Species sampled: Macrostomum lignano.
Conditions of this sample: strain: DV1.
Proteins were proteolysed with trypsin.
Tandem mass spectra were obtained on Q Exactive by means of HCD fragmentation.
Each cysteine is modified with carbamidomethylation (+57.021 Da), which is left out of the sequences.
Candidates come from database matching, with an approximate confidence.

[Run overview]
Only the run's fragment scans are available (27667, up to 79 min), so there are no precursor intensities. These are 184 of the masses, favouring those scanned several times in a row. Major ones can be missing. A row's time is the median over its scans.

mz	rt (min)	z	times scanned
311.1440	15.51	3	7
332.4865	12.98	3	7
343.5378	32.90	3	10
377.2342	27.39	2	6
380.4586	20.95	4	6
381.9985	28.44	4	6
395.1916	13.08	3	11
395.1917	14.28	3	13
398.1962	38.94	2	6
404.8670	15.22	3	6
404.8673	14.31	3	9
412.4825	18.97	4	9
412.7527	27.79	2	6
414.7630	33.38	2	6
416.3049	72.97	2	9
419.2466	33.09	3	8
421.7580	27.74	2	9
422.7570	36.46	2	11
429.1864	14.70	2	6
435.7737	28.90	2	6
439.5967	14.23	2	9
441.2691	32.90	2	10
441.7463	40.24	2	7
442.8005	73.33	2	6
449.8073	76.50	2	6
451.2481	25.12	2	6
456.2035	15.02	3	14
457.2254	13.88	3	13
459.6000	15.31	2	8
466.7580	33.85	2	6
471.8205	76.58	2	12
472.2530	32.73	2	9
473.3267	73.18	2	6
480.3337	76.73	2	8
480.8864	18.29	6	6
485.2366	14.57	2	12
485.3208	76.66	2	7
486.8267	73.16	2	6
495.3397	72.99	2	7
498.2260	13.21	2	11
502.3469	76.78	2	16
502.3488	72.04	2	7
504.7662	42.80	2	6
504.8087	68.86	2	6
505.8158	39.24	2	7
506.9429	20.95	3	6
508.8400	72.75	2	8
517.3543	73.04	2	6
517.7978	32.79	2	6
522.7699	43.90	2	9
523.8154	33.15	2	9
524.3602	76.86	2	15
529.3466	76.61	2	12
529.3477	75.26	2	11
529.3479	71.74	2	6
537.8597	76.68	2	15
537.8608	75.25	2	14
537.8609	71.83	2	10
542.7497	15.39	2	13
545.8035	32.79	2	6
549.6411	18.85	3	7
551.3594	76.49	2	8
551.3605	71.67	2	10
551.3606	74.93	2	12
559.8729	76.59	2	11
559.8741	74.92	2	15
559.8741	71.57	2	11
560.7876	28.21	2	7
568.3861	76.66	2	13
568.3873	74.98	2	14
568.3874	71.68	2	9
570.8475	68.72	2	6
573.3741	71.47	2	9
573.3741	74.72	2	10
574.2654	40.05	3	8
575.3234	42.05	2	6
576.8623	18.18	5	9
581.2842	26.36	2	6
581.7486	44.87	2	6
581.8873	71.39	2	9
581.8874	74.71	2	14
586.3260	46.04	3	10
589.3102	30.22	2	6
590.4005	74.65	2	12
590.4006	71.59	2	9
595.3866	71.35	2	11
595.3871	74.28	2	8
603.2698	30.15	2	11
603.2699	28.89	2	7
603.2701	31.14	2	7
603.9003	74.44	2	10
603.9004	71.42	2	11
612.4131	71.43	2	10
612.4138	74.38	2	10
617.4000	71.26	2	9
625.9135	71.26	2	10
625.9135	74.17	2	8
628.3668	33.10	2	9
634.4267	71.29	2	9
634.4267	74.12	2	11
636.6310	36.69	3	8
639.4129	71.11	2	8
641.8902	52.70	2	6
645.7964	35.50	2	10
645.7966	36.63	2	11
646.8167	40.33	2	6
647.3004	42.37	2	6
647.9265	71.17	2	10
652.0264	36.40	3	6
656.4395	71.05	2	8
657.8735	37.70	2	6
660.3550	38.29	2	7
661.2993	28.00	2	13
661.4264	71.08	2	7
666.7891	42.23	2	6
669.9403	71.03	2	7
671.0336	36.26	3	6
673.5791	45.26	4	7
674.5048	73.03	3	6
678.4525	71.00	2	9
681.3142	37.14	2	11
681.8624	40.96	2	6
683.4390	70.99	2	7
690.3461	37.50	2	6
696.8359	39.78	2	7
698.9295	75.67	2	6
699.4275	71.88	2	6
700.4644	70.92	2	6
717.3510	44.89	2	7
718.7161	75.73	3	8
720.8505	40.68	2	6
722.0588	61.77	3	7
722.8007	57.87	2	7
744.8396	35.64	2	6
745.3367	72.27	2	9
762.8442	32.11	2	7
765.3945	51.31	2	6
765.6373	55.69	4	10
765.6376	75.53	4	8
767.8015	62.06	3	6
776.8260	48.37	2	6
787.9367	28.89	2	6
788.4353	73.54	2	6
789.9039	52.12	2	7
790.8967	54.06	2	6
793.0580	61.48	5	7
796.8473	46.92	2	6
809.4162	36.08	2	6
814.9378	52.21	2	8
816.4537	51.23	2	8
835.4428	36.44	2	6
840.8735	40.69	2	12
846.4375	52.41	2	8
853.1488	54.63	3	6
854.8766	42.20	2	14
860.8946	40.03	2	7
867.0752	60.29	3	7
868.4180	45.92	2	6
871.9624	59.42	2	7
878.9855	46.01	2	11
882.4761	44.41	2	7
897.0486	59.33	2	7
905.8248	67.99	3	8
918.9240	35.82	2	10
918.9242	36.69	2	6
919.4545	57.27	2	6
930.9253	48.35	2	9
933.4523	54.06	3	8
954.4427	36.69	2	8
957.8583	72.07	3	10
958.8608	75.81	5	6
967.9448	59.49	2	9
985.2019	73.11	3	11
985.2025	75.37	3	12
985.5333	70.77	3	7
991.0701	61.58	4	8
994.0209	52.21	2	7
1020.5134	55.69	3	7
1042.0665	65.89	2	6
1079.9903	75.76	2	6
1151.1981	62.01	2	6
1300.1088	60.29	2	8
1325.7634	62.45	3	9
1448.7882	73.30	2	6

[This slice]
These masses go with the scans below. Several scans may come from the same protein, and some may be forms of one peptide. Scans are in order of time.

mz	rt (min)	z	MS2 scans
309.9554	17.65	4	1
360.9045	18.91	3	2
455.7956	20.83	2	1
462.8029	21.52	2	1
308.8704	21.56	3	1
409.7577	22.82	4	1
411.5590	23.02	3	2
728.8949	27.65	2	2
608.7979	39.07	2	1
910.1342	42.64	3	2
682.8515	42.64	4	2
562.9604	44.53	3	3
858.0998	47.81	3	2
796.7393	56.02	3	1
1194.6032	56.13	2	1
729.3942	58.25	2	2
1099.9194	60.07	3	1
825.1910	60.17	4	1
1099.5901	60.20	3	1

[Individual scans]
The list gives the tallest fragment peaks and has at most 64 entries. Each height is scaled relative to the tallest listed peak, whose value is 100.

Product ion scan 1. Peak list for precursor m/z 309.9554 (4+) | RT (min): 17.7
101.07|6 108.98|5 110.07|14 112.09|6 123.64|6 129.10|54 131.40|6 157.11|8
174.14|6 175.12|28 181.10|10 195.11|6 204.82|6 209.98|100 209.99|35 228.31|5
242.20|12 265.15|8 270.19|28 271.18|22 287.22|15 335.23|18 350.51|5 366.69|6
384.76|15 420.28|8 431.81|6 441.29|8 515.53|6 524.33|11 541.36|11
Candidates, best first:
1. RLQAVKPLRR (99%)
What each peak is: y1 = 175.12; y4 = 541.36; y4++ = 271.18; y5++ = 335.23; y6++ = 384.76; y7++ = 420.28; b2 = 270.19; y1-H2O = 157.11; y4-NH3 = 524.33; a2 = 242.20; Q immonium = 101.07; R-NH3 immonium = 112.09

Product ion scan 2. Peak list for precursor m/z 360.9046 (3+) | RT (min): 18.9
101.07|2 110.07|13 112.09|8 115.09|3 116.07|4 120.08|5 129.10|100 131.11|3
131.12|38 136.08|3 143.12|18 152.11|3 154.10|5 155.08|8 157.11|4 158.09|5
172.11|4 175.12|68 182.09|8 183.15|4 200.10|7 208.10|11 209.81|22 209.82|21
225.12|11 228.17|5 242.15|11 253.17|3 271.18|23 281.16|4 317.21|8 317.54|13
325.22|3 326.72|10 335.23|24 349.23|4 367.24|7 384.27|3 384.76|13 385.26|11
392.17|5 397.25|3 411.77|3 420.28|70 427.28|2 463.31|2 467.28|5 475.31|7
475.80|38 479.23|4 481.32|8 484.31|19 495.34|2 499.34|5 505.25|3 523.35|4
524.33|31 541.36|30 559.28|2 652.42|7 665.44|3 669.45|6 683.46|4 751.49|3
Compared with scan 1, this peptide measures about 156.10 Da lighter. Shared peaks include scan 1's y1, y4, y4++, y5++, y6++ and y7++.
Candidates, best first:
1. LQAVKPLRR (99%)
What each peak is: y1 = 175.12; y4 = 541.36; y4++ = 271.18; y5 = 669.45; y5++ = 335.23; y6++ = 384.76; y7++ = 420.28; y8++ = 484.31; b2 = 242.15; y1-H2O = 157.11; y1-NH3 = 158.09; y3-NH3 = 427.28; y4-H2O = 523.35; y4-NH3 = 524.33; y5-NH3 = 652.42; y5-NH3++ = 326.72; y6-NH3 = 751.49; y7-NH3++ = 411.77; y8-NH3++ = 475.80; b2-NH3 = 225.12; internal-QA-CO = 172.11; internal-QA = 200.10; internal-VK = 228.17; internal-VKP = 325.22; internal-PLR = 367.24; internal-KPLR = 495.34; Q immonium = 101.07; R-NH3 immonium = 112.09

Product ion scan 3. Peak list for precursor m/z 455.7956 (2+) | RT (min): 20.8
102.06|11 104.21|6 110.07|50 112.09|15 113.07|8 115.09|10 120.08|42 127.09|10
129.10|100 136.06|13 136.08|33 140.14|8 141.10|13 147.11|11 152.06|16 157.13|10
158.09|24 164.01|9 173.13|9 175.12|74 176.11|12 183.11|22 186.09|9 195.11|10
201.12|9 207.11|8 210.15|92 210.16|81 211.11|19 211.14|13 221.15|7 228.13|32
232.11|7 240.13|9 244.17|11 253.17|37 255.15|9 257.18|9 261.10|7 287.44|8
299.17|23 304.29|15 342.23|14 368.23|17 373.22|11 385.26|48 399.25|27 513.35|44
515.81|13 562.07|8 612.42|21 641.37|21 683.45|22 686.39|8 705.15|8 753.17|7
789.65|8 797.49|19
Candidates, best first:
1. INAVKPLR (99%)
What each peak is: y1 = 175.12; y3 = 385.26; y4 = 513.35; y4++ = 257.18; y5 = 612.42; y6 = 683.45; y6++ = 342.23; y7 = 797.49; y7++ = 399.25; b2 = 228.13; b3 = 299.17; y1-NH3 = 158.09; y3-NH3 = 368.23; b2-NH3 = 211.11; R-NH3 immonium = 112.09

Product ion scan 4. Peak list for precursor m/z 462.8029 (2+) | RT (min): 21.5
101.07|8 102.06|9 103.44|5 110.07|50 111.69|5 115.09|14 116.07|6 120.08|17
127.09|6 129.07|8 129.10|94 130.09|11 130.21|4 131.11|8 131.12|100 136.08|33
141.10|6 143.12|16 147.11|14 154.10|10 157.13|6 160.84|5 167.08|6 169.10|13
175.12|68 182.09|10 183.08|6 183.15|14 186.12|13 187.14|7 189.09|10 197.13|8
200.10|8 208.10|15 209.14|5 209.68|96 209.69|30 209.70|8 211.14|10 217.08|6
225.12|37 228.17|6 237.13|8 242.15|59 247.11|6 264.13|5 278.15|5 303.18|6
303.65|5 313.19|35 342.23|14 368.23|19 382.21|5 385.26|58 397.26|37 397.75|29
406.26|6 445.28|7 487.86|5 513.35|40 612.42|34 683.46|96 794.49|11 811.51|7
Compared with scan 2, this peptide measures about 156.10 Da lighter. The peaks in common include scan 2's b2 and y1. Moved by the same mass, divided by the ion's charge: scan 2's y4 to 385.26 (y3 here), y5 to 513.35 (y4 here), y7++ to 342.23 (y6++ here), y8++ to 406.26 (y7++ here).
Candidates, best first:
1. LQAVKPLR (99%)
What each peak is: y1 = 175.12; y3 = 385.26; y4 = 513.35; y5 = 612.42; y6 = 683.46; y6++ = 342.23; y7 = 811.51; y7++ = 406.26; b2 = 242.15; b3 = 313.19; y3-NH3 = 368.23; y7-NH3 = 794.49; y7-NH3++ = 397.75; b2-NH3 = 225.12; Q immonium = 101.07

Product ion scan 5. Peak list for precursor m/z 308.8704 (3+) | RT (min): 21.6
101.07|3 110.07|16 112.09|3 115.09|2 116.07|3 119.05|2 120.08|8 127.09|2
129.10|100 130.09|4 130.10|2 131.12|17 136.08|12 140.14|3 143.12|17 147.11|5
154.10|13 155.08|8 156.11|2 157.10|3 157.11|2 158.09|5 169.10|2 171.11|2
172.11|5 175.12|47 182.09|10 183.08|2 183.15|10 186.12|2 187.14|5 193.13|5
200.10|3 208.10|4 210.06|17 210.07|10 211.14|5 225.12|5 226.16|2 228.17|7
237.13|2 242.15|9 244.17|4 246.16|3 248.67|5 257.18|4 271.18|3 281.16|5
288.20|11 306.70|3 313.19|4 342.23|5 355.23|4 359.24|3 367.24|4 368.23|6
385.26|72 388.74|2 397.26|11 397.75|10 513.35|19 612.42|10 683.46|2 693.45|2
The same neutral mass as scan 4, in a different charge state and at about the same time. Shared peaks include scan 4's b2, b3, y1, y3, y4, y5, y6 and y6++.
Candidates, best first:
1. LQAVKPLR (99%)
What each peak is: y1 = 175.12; y2 = 288.20; y3 = 385.26; y3++ = 193.13; y4 = 513.35; y4++ = 257.18; y5 = 612.42; y6 = 683.46; y6++ = 342.23; b2 = 242.15; b3 = 313.19; y1-H2O = 157.11; y1-NH3 = 158.09; y2-NH3 = 271.18; y3-H2O = 367.24; y3-NH3 = 368.23; y4-NH3++ = 248.67; y7-NH3++ = 397.75; b2-NH3 = 225.12; Q immonium = 101.07; R-NH3 immonium = 112.09

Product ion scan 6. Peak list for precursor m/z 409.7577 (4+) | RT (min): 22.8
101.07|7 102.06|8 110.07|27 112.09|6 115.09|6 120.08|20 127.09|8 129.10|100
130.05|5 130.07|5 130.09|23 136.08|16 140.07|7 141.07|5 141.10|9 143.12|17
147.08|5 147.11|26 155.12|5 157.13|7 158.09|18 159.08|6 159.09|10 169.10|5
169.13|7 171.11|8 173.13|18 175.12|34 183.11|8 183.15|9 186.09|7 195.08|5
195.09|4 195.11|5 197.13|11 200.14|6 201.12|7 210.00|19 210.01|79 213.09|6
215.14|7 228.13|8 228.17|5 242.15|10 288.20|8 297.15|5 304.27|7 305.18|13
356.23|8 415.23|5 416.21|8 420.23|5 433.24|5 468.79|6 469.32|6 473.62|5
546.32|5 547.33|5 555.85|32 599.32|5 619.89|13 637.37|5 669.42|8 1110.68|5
Compared with scan 3, the neutral mass is about 725.43 Da heavier. Shared peaks include that scan's b2. Shifted by that mass, divided by the ion's charge: scan 3's y3 to 1110.68 (y9 here), y4++ to 619.89 (y10++ here).
Candidates, best first:
1. INAVKPLRKPVCIK (90%)
What each peak is: y1 = 147.11; y3 = 420.23; y9 = 1110.68; y9++ = 555.85; y10++ = 619.89; y11++ = 669.42; b2 = 228.13; y1-H2O = 129.10; y1-NH3 = 130.09; y5-NH3 = 599.32; y9-NH3++ = 547.33; a2 = 200.14; R-NH3 immonium = 112.09

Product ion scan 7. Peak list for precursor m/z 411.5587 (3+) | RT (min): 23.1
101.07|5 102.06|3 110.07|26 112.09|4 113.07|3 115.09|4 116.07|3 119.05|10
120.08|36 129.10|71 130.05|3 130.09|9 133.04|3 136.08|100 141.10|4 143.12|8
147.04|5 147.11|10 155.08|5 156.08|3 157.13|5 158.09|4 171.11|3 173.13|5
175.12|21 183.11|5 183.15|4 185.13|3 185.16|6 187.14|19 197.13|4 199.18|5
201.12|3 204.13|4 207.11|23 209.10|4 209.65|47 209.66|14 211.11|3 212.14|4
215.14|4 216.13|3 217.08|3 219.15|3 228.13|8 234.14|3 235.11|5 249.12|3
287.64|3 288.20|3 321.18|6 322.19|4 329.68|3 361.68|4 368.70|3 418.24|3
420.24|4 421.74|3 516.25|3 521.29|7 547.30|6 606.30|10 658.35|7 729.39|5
Candidates, best first:
1. YAGVIAHTVSSK (99%)
What each peak is: y1 = 147.11; y2 = 234.14; y3 = 321.18; y4 = 420.24; y5 = 521.29; y6 = 658.35; y6++ = 329.68; y7 = 729.39; y8++ = 421.74; b2 = 235.11; y1-H2O = 129.10; y1-NH3 = 130.09; y2-H2O = 216.13; a2 = 207.11; internal-AGV = 228.13; internal-IAH = 322.19; H immonium = 110.07; Y immonium = 136.08

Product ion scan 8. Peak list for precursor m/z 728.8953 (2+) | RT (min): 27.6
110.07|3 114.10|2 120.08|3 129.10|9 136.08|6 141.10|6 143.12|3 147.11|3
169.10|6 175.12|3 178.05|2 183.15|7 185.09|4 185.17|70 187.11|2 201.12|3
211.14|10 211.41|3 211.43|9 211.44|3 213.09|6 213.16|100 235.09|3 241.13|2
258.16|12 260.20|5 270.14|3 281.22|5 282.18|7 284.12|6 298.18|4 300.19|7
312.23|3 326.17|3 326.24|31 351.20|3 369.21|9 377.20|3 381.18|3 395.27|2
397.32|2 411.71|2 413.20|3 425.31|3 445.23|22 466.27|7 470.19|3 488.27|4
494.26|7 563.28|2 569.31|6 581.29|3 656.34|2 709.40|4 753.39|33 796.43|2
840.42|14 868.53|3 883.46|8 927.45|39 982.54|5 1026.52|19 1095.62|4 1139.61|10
Candidates, best first: not identified

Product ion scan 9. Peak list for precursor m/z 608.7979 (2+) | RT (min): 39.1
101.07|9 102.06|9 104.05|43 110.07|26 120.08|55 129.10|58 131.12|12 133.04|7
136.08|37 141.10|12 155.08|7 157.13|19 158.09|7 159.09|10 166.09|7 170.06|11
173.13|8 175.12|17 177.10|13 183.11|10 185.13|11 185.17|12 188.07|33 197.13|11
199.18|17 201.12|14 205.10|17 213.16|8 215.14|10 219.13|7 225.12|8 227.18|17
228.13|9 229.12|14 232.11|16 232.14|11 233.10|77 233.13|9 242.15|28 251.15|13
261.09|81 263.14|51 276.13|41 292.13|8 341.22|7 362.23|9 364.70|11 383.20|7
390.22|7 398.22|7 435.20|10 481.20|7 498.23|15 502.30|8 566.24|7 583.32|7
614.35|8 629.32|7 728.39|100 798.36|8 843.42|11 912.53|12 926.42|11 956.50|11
Candidates, best first: no reliable match

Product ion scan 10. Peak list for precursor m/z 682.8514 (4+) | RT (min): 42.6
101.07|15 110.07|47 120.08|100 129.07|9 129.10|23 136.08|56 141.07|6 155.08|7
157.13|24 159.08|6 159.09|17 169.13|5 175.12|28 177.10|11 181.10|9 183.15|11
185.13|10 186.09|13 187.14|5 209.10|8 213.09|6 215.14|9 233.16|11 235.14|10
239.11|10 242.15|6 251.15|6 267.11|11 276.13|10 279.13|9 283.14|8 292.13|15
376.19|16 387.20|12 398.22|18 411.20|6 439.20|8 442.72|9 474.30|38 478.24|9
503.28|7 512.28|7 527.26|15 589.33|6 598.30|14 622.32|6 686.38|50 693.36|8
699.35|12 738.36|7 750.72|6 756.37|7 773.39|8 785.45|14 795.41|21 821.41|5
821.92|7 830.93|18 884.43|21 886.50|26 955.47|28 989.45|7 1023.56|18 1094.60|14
Candidates, best first:
1. FIHEATGQALAGFYQAHTVPDSVIR (99%)
What each peak is: y1 = 175.12; y4 = 474.30; y5 = 589.33; y6 = 686.38; y7 = 785.45; y8 = 886.50; y9 = 1023.56; y9++ = 512.28; y10 = 1094.60; y12++ = 693.36; y14++ = 795.41; y15++ = 830.93; b3 = 398.22; b4 = 527.26; b5 = 598.30; b6 = 699.35; b7 = 756.37; b8 = 884.43; b8++ = 442.72; b9 = 955.47; b9++ = 478.24; y9-H2O++ = 503.28; y15-H2O++ = 821.92; b7-H2O = 738.36; a2 = 233.16; internal-AG = 129.07; internal-TG-H2O = 141.07; internal-AL-CO = 157.13; internal-TG = 159.08; internal-AL = 185.13; internal-GQ = 186.09; internal-AH = 209.10; internal-PD = 213.09; internal-HT = 239.11; internal-LAG = 242.15; internal-IH = 251.15; internal-HE = 267.11; internal-AGF = 276.13; internal-YQ = 292.13; internal-FYQ = 439.20; Q immonium = 101.07; H immonium = 110.07; F immonium = 120.08; Y immonium = 136.08

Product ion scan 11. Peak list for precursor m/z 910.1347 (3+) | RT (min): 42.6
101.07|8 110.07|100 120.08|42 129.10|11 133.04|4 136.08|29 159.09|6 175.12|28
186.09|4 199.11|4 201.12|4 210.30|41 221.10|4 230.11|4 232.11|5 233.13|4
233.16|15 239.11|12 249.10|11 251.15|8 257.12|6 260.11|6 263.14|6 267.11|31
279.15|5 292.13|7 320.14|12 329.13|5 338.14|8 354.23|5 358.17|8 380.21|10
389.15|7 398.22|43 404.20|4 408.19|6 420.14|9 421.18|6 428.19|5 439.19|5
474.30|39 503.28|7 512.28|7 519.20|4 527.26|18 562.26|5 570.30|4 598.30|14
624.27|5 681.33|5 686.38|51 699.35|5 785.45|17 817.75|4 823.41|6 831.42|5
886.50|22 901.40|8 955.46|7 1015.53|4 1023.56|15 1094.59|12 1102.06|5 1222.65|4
The same neutral mass as scan 10, in a different charge state and at about the same time. Recurring here: scan 10's y1, y4, y6, y7, y8, y9, y9++ and y10.
Candidates, best first:
1. FIHEATGQALAGFYQAHTVPDSVIR (99%)
What each peak is: y1 = 175.12; y4 = 474.30; y6 = 686.38; y7 = 785.45; y8 = 886.50; y9 = 1023.56; y9++ = 512.28; y10 = 1094.59; y11 = 1222.65; y19++ = 1015.53; y23+++ = 823.41; b3 = 398.22; b4 = 527.26; b5 = 598.30; b6 = 699.35; b9 = 955.46; b11++ = 570.30; y9-H2O++ = 503.28; b3-H2O = 380.21; b6-H2O = 681.33; a2 = 233.16; internal-GQ = 186.09; internal-TV = 201.12; internal-HT-H2O = 221.10; internal-ATG = 230.11; internal-HT = 239.11; internal-HE-H2O = 249.10; internal-IH = 251.15; internal-GQA = 257.12; internal-HE = 267.11; internal-YQ = 292.13; internal-HEA-H2O = 320.14; internal-HEA = 338.14; internal-ATGQ = 358.17; internal-HEAT = 439.19; Q immonium = 101.07; H immonium = 110.07; F immonium = 120.08; Y immonium = 136.08

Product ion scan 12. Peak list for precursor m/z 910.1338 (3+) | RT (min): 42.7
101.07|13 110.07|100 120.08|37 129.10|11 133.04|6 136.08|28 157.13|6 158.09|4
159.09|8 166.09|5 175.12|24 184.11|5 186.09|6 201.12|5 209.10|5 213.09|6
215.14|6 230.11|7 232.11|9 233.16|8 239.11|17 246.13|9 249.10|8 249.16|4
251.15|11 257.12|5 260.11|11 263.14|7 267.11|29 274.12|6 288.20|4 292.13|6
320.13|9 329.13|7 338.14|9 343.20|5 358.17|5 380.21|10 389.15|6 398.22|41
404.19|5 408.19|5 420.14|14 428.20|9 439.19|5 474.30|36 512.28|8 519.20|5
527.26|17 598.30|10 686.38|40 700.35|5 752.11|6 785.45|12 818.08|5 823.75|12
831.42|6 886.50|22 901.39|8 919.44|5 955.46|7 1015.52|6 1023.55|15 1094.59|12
Same precursor as scan 11 and at about the same time. Recurring here: scan 11's y4, y6, y7, y8, y9, y9++, y10 and y19++.
Candidates, best first:
1. FIHEATGQALAGFYQAHTVPDSVIR (99%)
What each peak is: y1 = 175.12; y2 = 288.20; y4 = 474.30; y6 = 686.38; y7 = 785.45; y8 = 886.50; y9 = 1023.55; y9++ = 512.28; y10 = 1094.59; y19++ = 1015.52; b3 = 398.22; b4 = 527.26; b5 = 598.30; b9 = 955.46; y1-NH3 = 158.09; b3-H2O = 380.21; a2 = 233.16; internal-GQ = 186.09; internal-TV = 201.12; internal-AH = 209.10; internal-PD = 213.09; internal-ATG = 230.11; internal-HT = 239.11; internal-HE-H2O = 249.10; internal-IH = 251.15; internal-GQA = 257.12; internal-HE = 267.11; internal-YQ = 292.13; internal-HEA-H2O = 320.13; internal-HEA = 338.14; internal-ATGQ = 358.17; internal-FYQ = 439.19; Q immonium = 101.07; H immonium = 110.07; F immonium = 120.08; Y immonium = 136.08

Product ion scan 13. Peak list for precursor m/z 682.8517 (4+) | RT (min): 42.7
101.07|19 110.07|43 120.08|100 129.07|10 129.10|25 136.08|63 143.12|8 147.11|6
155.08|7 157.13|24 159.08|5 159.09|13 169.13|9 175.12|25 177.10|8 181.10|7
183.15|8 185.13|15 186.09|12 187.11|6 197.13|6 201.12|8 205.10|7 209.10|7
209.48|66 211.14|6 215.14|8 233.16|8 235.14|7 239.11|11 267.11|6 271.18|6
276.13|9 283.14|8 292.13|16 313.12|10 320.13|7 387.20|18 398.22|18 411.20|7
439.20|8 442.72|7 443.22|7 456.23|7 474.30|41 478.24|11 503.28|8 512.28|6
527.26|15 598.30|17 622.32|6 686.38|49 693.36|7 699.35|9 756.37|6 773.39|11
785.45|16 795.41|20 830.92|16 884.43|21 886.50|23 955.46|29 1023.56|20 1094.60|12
Same precursor as scan 10 and at about the same time. Recurring here: that scan's y7, y8, y9, y9++, y10, y12++, y14++ and y15++.
Candidates, best first:
1. FIHEATGQALAGFYQAHTVPDSVIR (99%)
What each peak is: y1 = 175.12; y4 = 474.30; y6 = 686.38; y7 = 785.45; y8 = 886.50; y9 = 1023.56; y9++ = 512.28; y10 = 1094.60; y12++ = 693.36; y14++ = 795.41; y15++ = 830.92; b3 = 398.22; b4 = 527.26; b5 = 598.30; b6 = 699.35; b7 = 756.37; b8 = 884.43; b8++ = 442.72; b9 = 955.46; b9++ = 478.24; y2-NH3 = 271.18; y9-H2O++ = 503.28; a2 = 233.16; internal-AG = 129.07; internal-AL-CO = 157.13; internal-TG = 159.08; internal-VP-CO = 169.13; internal-GF-CO = 177.10; internal-AL = 185.13; internal-GQ = 186.09; internal-SV = 187.11; internal-VP = 197.13; internal-TV = 201.12; internal-GF = 205.10; internal-AH = 209.10; internal-HT = 239.11; internal-HE = 267.11; internal-AGF = 276.13; internal-YQ = 292.13; internal-FYQ = 439.20; Q immonium = 101.07; H immonium = 110.07; F immonium = 120.08; Y immonium = 136.08; b8++ iso1 = 443.22

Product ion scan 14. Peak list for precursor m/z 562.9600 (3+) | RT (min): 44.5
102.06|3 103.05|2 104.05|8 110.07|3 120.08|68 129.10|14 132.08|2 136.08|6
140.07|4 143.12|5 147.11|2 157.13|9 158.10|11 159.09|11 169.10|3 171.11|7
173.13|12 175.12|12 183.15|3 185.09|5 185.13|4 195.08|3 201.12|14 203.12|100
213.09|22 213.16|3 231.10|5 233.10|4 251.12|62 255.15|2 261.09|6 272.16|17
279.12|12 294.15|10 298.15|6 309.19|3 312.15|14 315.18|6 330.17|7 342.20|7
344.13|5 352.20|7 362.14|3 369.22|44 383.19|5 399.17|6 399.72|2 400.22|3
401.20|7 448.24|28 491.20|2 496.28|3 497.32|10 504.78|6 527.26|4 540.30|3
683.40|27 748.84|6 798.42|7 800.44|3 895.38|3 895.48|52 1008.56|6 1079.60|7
Candidates, best first:
1. FMETVALPDWKPPR (99%)
What each peak is: y1 = 175.12; y3 = 369.22; y4 = 497.32; y5 = 683.40; y5++ = 342.20; y6 = 798.42; y6++ = 399.72; y7 = 895.48; y7++ = 448.24; y8 = 1008.56; y8++ = 504.78; y9 = 1079.60; y9++ = 540.30; b2 = 279.12; y2-NH3 = 255.15; y3-NH3 = 352.20; y8-NH3++ = 496.28; b4-H2O = 491.20; a2 = 251.12; internal-VA-CO = 143.12; internal-AL-CO = 157.13; internal-VA = 171.11; internal-TV-CO = 173.13; internal-PD-CO = 185.09; internal-AL = 185.13; internal-TV = 201.12; internal-PD = 213.09; internal-ET = 231.10; internal-ME-CO = 233.10; internal-ME = 261.09; internal-TVA = 272.16; internal-ETV-H2O = 312.15; internal-WK = 315.18; internal-ETV = 330.17; internal-MET-H2O = 344.13; internal-MET = 362.14; internal-PDW = 399.17; internal-ETVA = 401.20; internal-PDWK = 527.26; E immonium = 102.06; M immonium = 104.05; F immonium = 120.08; W immonium = 159.09

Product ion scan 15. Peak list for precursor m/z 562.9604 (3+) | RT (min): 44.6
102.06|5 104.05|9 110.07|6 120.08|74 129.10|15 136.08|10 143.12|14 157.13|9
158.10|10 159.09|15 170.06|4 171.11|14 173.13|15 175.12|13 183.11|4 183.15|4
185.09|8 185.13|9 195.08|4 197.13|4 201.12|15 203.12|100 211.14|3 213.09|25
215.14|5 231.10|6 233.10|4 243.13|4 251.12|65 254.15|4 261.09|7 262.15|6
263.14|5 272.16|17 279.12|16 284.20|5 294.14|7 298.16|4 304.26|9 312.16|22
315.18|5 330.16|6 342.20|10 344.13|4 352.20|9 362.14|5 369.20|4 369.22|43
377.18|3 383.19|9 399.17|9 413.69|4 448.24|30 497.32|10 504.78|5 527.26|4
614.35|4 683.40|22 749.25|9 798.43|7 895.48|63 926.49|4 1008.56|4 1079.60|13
Same precursor as scan 14 and at about the same time. Shared peaks include that scan's y5, y5++, y6, y7, y7++, y8, y8++ and y9.
Candidates, best first:
1. FMETVALPDWKPPR (99%)
What each peak is: y1 = 175.12; y3 = 369.22; y4 = 497.32; y5 = 683.40; y5++ = 342.20; y6 = 798.43; y7 = 895.48; y7++ = 448.24; y8 = 1008.56; y8++ = 504.78; y9 = 1079.60; b2 = 279.12; y3-NH3 = 352.20; a2 = 251.12; internal-VA-CO = 143.12; internal-AL-CO = 157.13; internal-VA = 171.11; internal-TV-CO = 173.13; internal-TV-H2O = 183.11; internal-LP-CO = 183.15; internal-PD-CO = 185.09; internal-AL = 185.13; internal-TV = 201.12; internal-LP = 211.14; internal-PD = 213.09; internal-ET = 231.10; internal-ME-CO = 233.10; internal-TVA-H2O = 254.15; internal-ME = 261.09; internal-TVA = 272.16; internal-VAL = 284.20; internal-ETV-H2O = 312.16; internal-WK = 315.18; internal-ETV = 330.16; internal-MET-H2O = 344.13; internal-MET = 362.14; internal-PDW = 399.17; internal-PDWK = 527.26; E immonium = 102.06; M immonium = 104.05; F immonium = 120.08; W immonium = 159.09

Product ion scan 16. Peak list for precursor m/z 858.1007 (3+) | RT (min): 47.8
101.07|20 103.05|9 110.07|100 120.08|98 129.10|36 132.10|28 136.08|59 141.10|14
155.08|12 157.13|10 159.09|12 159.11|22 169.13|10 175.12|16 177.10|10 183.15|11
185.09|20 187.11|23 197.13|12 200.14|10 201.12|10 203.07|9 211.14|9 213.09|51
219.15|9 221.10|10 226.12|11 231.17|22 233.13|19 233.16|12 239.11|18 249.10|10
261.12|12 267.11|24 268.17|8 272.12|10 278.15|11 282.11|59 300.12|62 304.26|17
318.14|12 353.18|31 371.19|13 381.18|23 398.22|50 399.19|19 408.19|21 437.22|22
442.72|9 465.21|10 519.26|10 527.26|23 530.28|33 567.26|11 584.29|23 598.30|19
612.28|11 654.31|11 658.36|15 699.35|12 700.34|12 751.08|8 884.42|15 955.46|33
Against scan 10, this peptide measures about 156.10 Da lighter. Shared peaks include that scan's b3, b4, b5, b6, b8, b8++ and b9. Shifted by that mass: that scan's y6 to 530.28 (y5 here).
Candidates, best first:
1. FIHEATGQALAGFYQAHTVPDSVI (90%)
What each peak is: y1 = 132.10; y2 = 231.17; y5 = 530.28; b3 = 398.22; b4 = 527.26; b5 = 598.30; b6 = 699.35; b8 = 884.42; b8++ = 442.72; b9 = 955.46; a2 = 233.16; internal-PDS-H2O = 282.11; internal-PDS = 300.12; internal-VPDS = 399.19; Q immonium = 101.07; H immonium = 110.07; F immonium = 120.08; Y immonium = 136.08

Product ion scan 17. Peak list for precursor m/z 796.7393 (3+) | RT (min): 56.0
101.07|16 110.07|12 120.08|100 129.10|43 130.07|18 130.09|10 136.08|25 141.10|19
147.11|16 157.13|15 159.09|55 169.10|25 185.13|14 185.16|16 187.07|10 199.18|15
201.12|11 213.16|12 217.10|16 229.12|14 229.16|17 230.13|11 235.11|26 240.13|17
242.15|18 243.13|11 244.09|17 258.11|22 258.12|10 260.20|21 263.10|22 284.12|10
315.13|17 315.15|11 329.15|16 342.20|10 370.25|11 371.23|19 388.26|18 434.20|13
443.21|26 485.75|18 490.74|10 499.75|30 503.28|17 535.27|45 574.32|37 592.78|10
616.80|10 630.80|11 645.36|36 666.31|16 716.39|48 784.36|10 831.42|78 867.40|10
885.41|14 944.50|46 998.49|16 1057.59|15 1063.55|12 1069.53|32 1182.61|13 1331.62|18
Candidates, best first:
1. FDPAAADRSDTLALLDAAADQLK (99%)
What each peak is: y1 = 147.11; y2 = 260.20; y3 = 388.26; y4 = 503.28; y5 = 574.32; y6 = 645.36; y7 = 716.39; y8 = 831.42; y9 = 944.50; y10 = 1057.59; y21++ = 1063.55; b2 = 263.10; b12++ = 630.80; b13 = 1331.62; b13++ = 666.31; y1-H2O = 129.10; y1-NH3 = 130.09; y3-H2O = 370.25; y3-NH3 = 371.23; a2 = 235.11; internal-PA-CO = 141.10; internal-LA-CO = 157.13; internal-PA = 169.10; internal-LA = 185.13; internal-AD = 187.07; internal-LD-CO = 201.12; internal-LD = 229.12; internal-PAA = 240.13; internal-QL = 242.15; internal-DQ = 244.09; internal-AAD = 258.11; internal-DPA = 284.12; internal-ADQ = 315.13; internal-AAAD = 329.15; internal-LLD = 342.20; Q immonium = 101.07; F immonium = 120.08

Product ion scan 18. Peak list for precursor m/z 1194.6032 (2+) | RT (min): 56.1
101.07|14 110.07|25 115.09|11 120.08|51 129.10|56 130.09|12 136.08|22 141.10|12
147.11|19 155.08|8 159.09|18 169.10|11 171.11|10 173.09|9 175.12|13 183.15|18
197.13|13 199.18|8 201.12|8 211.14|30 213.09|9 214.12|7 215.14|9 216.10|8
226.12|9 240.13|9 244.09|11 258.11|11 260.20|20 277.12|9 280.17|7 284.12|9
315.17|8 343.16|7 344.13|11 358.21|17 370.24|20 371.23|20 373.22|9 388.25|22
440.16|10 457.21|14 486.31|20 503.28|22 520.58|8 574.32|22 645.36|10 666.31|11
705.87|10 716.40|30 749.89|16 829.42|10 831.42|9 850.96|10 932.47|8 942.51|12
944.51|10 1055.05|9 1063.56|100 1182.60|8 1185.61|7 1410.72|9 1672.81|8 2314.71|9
The same neutral mass as scan 17, at another charge and at about the same time. Recurring here: scan 17's y3, y4, y5, y6, y7, y8, y9 and y21++.
Candidates, best first:
1. FDPAAADRSDTLALLDAAADQLK (99%)
What each peak is: y1 = 147.11; y2 = 260.20; y3 = 388.25; y4 = 503.28; y5 = 574.32; y6 = 645.36; y7 = 716.40; y8 = 831.42; y9 = 944.51; y16++ = 850.96; y21++ = 1063.56; b13++ = 666.31; b16 = 1672.81; y1-H2O = 129.10; y1-NH3 = 130.09; y3-H2O = 370.24; y3-NH3 = 371.23; y21-NH3++ = 1055.05; parent-H2O++ = 1185.61; internal-AAA = 214.12; internal-PAA = 240.13; internal-AAD = 258.11; internal-DPA = 284.12; Q immonium = 101.07; F immonium = 120.08

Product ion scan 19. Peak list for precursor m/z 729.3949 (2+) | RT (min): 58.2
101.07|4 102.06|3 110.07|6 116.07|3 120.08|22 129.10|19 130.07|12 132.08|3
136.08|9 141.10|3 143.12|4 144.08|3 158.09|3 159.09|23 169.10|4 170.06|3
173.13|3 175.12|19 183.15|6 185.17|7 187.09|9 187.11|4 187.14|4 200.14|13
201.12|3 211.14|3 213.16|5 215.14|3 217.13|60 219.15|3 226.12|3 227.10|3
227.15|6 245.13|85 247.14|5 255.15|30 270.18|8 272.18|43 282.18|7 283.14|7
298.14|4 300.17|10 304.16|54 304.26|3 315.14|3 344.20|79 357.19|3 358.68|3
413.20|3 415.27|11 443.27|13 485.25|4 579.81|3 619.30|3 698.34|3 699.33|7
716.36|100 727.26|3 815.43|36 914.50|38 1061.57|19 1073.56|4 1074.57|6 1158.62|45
Candidates, best first:
1. WLPFVVPSLDER (99%)
What each peak is: y1 = 175.12; y2 = 304.16; y5 = 619.30; y6 = 716.36; y6++ = 358.68; y7 = 815.43; y8 = 914.50; y9 = 1061.57; y10 = 1158.62; y10++ = 579.81; b2 = 300.17; y1-NH3 = 158.09; y6-H2O = 698.34; y6-NH3 = 699.33; a2 = 272.18; internal-SL-CO = 173.13; internal-LP-CO = 183.15; internal-SL = 201.12; internal-LP = 211.14; internal-PF-CO = 217.13; internal-FV-CO = 219.15; internal-PF = 245.13; internal-FV = 247.14; internal-PFV = 344.20; internal-PSLD = 413.20; internal-PFVV = 443.27; E immonium = 102.06; F immonium = 120.08; W immonium = 159.09

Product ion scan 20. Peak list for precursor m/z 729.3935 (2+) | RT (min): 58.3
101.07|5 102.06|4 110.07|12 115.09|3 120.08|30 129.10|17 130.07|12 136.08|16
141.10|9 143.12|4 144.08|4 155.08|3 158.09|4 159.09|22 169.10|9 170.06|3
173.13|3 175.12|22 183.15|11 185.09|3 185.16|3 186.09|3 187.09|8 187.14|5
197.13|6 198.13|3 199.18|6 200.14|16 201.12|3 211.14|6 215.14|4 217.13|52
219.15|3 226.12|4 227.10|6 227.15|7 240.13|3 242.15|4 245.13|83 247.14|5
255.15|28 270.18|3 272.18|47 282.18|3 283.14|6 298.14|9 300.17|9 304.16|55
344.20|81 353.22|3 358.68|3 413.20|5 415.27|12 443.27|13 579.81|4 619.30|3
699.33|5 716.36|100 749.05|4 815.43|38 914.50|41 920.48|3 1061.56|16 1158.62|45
The same precursor as scan 19 and at about the same time. Recurring here: scan 19's y5, y6, y6++, y7, y8, y9, y10 and y10++.
Candidates, best first:
1. WLPFVVPSLDER (99%)
What each peak is: y1 = 175.12; y2 = 304.16; y5 = 619.30; y6 = 716.36; y6++ = 358.68; y7 = 815.43; y8 = 914.50; y9 = 1061.56; y10 = 1158.62; y10++ = 579.81; b2 = 300.17; y1-NH3 = 158.09; y6-NH3 = 699.33; a2 = 272.18; internal-SL-CO = 173.13; internal-LP-CO = 183.15; internal-PS = 185.09; internal-VP = 197.13; internal-SL = 201.12; internal-LP = 211.14; internal-PF-CO = 217.13; internal-FV-CO = 219.15; internal-PF = 245.13; internal-FV = 247.14; internal-PFV = 344.20; internal-PSLD = 413.20; internal-PFVV = 443.27; E immonium = 102.06; F immonium = 120.08; W immonium = 159.09

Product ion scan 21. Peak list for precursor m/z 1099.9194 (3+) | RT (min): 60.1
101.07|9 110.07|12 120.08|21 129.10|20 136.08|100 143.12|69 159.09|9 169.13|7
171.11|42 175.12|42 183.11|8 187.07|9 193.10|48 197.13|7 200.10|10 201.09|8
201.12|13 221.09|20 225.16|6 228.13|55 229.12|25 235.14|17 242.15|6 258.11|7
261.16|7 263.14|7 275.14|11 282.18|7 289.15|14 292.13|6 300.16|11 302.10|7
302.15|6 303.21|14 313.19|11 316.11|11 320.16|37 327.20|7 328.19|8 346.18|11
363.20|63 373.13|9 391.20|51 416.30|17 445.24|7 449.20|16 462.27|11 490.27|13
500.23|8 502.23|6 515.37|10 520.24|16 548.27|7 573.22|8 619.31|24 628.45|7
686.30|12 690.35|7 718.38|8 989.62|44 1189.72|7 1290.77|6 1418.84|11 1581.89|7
Candidates, best first:
1. AVGYVEVAGEDAELAQLYGATSLPTYLVIKR at M+1 (99%)
What each peak is: y1 = 175.12; y2 = 303.21; y3 = 416.30; y4 = 515.37; y5 = 628.45; y8 = 989.62; y10 = 1189.72; y13 = 1418.84; y14 = 1581.89; b2 = 171.11; b3 = 228.13; b4 = 391.20; b5 = 490.27; b6 = 619.31; b7 = 718.38; a2 = 143.12; a4 = 363.20; a5 = 462.27; internal-SL-H2O = 183.11; internal-GE = 187.07; internal-GY-CO = 193.10; internal-AQ = 200.10; internal-AE = 201.09; internal-SL = 201.12; internal-GY = 221.09; internal-VE = 229.12; internal-YV-CO = 235.14; internal-QL = 242.15; internal-AGE = 258.11; internal-YV = 263.14; internal-YGA = 292.13; internal-EVA = 300.16; internal-GED = 302.10; internal-LAQ = 313.19; internal-EDA = 316.11; internal-VGY = 320.16; internal-VEV = 328.19; internal-AGED = 373.13; internal-GYVE = 449.20; Q immonium = 101.07; Y immonium = 136.08

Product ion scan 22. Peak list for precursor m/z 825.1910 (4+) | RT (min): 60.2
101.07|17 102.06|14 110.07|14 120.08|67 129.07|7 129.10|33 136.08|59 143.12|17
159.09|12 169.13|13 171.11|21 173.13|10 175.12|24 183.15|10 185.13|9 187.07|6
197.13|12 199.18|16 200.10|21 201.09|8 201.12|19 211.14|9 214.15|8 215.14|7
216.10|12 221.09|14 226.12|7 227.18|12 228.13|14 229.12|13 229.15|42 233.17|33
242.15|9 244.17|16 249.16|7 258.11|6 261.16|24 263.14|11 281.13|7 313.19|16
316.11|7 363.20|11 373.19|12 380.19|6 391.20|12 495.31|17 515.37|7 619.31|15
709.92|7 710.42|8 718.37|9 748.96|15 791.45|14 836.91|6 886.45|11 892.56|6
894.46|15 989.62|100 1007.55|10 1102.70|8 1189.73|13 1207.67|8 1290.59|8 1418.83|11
Candidates, best first:
1. AVGYVEVAGEDAELAQLYGATSLPTYLVIKR at M+1 (90%)
What each peak is: y1 = 175.12; y4 = 515.37; y7 = 892.56; y8 = 989.62; y8++ = 495.31; y9 = 1102.70; y10 = 1189.73; y13 = 1418.83; y13++ = 709.92; y14++ = 791.45; b2 = 171.11; b3 = 228.13; b4 = 391.20; b6 = 619.31; b7 = 718.37; b13 = 1290.59; b4-H2O = 373.19; a2 = 143.12; a4 = 363.20; internal-AGE = 258.11; internal-LAQ = 313.19; internal-EDA = 316.11; Q immonium = 101.07; E immonium = 102.06; Y immonium = 136.08; y13++ iso1 = 710.42

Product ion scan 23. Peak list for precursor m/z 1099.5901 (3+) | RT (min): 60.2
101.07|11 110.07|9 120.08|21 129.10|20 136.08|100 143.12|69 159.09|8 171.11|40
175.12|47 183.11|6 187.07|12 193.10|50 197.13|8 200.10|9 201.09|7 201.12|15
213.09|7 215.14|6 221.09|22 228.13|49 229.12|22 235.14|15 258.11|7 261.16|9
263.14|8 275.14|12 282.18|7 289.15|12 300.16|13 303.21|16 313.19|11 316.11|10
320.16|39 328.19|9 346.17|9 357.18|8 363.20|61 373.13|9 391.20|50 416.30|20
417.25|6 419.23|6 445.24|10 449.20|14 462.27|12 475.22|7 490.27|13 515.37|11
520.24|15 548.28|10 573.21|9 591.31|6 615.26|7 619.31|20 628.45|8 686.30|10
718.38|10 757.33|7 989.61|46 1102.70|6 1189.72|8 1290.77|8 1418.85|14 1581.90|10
Candidates, best first:
1. AVGYVEVAGEDAELAQLYGATSLPTYLVIKR (99%)
What each peak is: y1 = 175.12; y2 = 303.21; y3 = 416.30; y4 = 515.37; y5 = 628.45; y8 = 989.61; y9 = 1102.70; y10 = 1189.72; y11 = 1290.77; y13 = 1418.85; y14 = 1581.90; b2 = 171.11; b3 = 228.13; b4 = 391.20; b5 = 490.27; b6 = 619.31; b7 = 718.38; a2 = 143.12; a4 = 363.20; a5 = 462.27; a6 = 591.31; internal-SL-H2O = 183.11; internal-GE = 187.07; internal-GY-CO = 193.10; internal-AQ = 200.10; internal-AE = 201.09; internal-SL = 201.12; internal-GY = 221.09; internal-VE = 229.12; internal-YV-CO = 235.14; internal-AGE = 258.11; internal-YV = 263.14; internal-EVA = 300.16; internal-LAQ = 313.19; internal-EDA = 316.11; internal-VGY = 320.16; internal-VEV = 328.19; internal-EVAG = 357.18; internal-AGED = 373.13; internal-VGYV = 419.23; internal-GYVE = 449.20; Q immonium = 101.07; Y immonium = 136.08

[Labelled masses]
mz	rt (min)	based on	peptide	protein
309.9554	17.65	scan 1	RLQAVKPLRR	60S ribosomal protein L32 (A0A267FIZ6)
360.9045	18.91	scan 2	LQAVKPLRR	60S ribosomal protein L32 (A0A267FIZ6)
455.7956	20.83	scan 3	INAVKPLR	a variant or close relative of 60S ribosomal protein L32 (A0A267FIZ6)
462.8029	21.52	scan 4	LQAVKPLR	60S ribosomal protein L32 (A0A267FIZ6)
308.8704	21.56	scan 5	LQAVKPLR	60S ribosomal protein L32 (A0A267FIZ6)
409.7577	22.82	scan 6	INAVKPLRKPVCIK	a variant or close relative of 60S ribosomal protein L32 (A0A267FIZ6)
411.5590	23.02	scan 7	YAGVIAHTVSSK	60S ribosomal protein L32 (A0A267FIZ6)
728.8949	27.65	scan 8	unknown	-
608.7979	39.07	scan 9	unknown	-
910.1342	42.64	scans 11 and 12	FIHEATGQALAGFYQAHTVPDSVIR	Uncharacterized protein (A0A267EQM4)
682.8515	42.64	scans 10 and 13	FIHEATGQALAGFYQAHTVPDSVIR	Uncharacterized protein (A0A267EQM4)
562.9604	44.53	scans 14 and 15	FMETVALPDWKPPR	Uncharacterized protein (A0A267EQM4)
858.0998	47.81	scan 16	FIHEATGQALAGFYQAHTVPDSVI	Uncharacterized protein (A0A267EQM4)
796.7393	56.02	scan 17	FDPAAADRSDTLALLDAAADQLK	Uncharacterized protein (A0A267EQM4)
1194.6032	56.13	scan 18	FDPAAADRSDTLALLDAAADQLK	Uncharacterized protein (A0A267EQM4)
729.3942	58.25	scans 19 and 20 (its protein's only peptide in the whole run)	WLPFVVPSLDER	Homogentisate 1,2-dioxygenase (A0A1I8GTB9) (rests on one peptide)
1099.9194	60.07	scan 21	AVGYVEVAGEDAELAQLYGATSLPTYLVIKR at M+1	Uncharacterized protein (A0A267EQM4)
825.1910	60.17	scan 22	AVGYVEVAGEDAELAQLYGATSLPTYLVIKR at M+1	Uncharacterized protein (A0A267EQM4)
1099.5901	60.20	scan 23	AVGYVEVAGEDAELAQLYGATSLPTYLVIKR	Uncharacterized protein (A0A267EQM4)

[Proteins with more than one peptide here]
- Scans 1, 2, 3, 4, 5, 6 and 7: 6 peptides of 60S ribosomal protein L32 (BOX15_Mlig034390g2, A0A267FIZ6) or of its close relatives.
- Scans 10, 11, 12, 13, 14, 15, 16, 17, 18, 21, 22 and 23: 5 peptides of Uncharacterized protein (BOX15_Mlig002667g1, A0A267EQM4). These scans cover residues 132-145, 173-195, 202-232 and 240-264 of its 626 residues.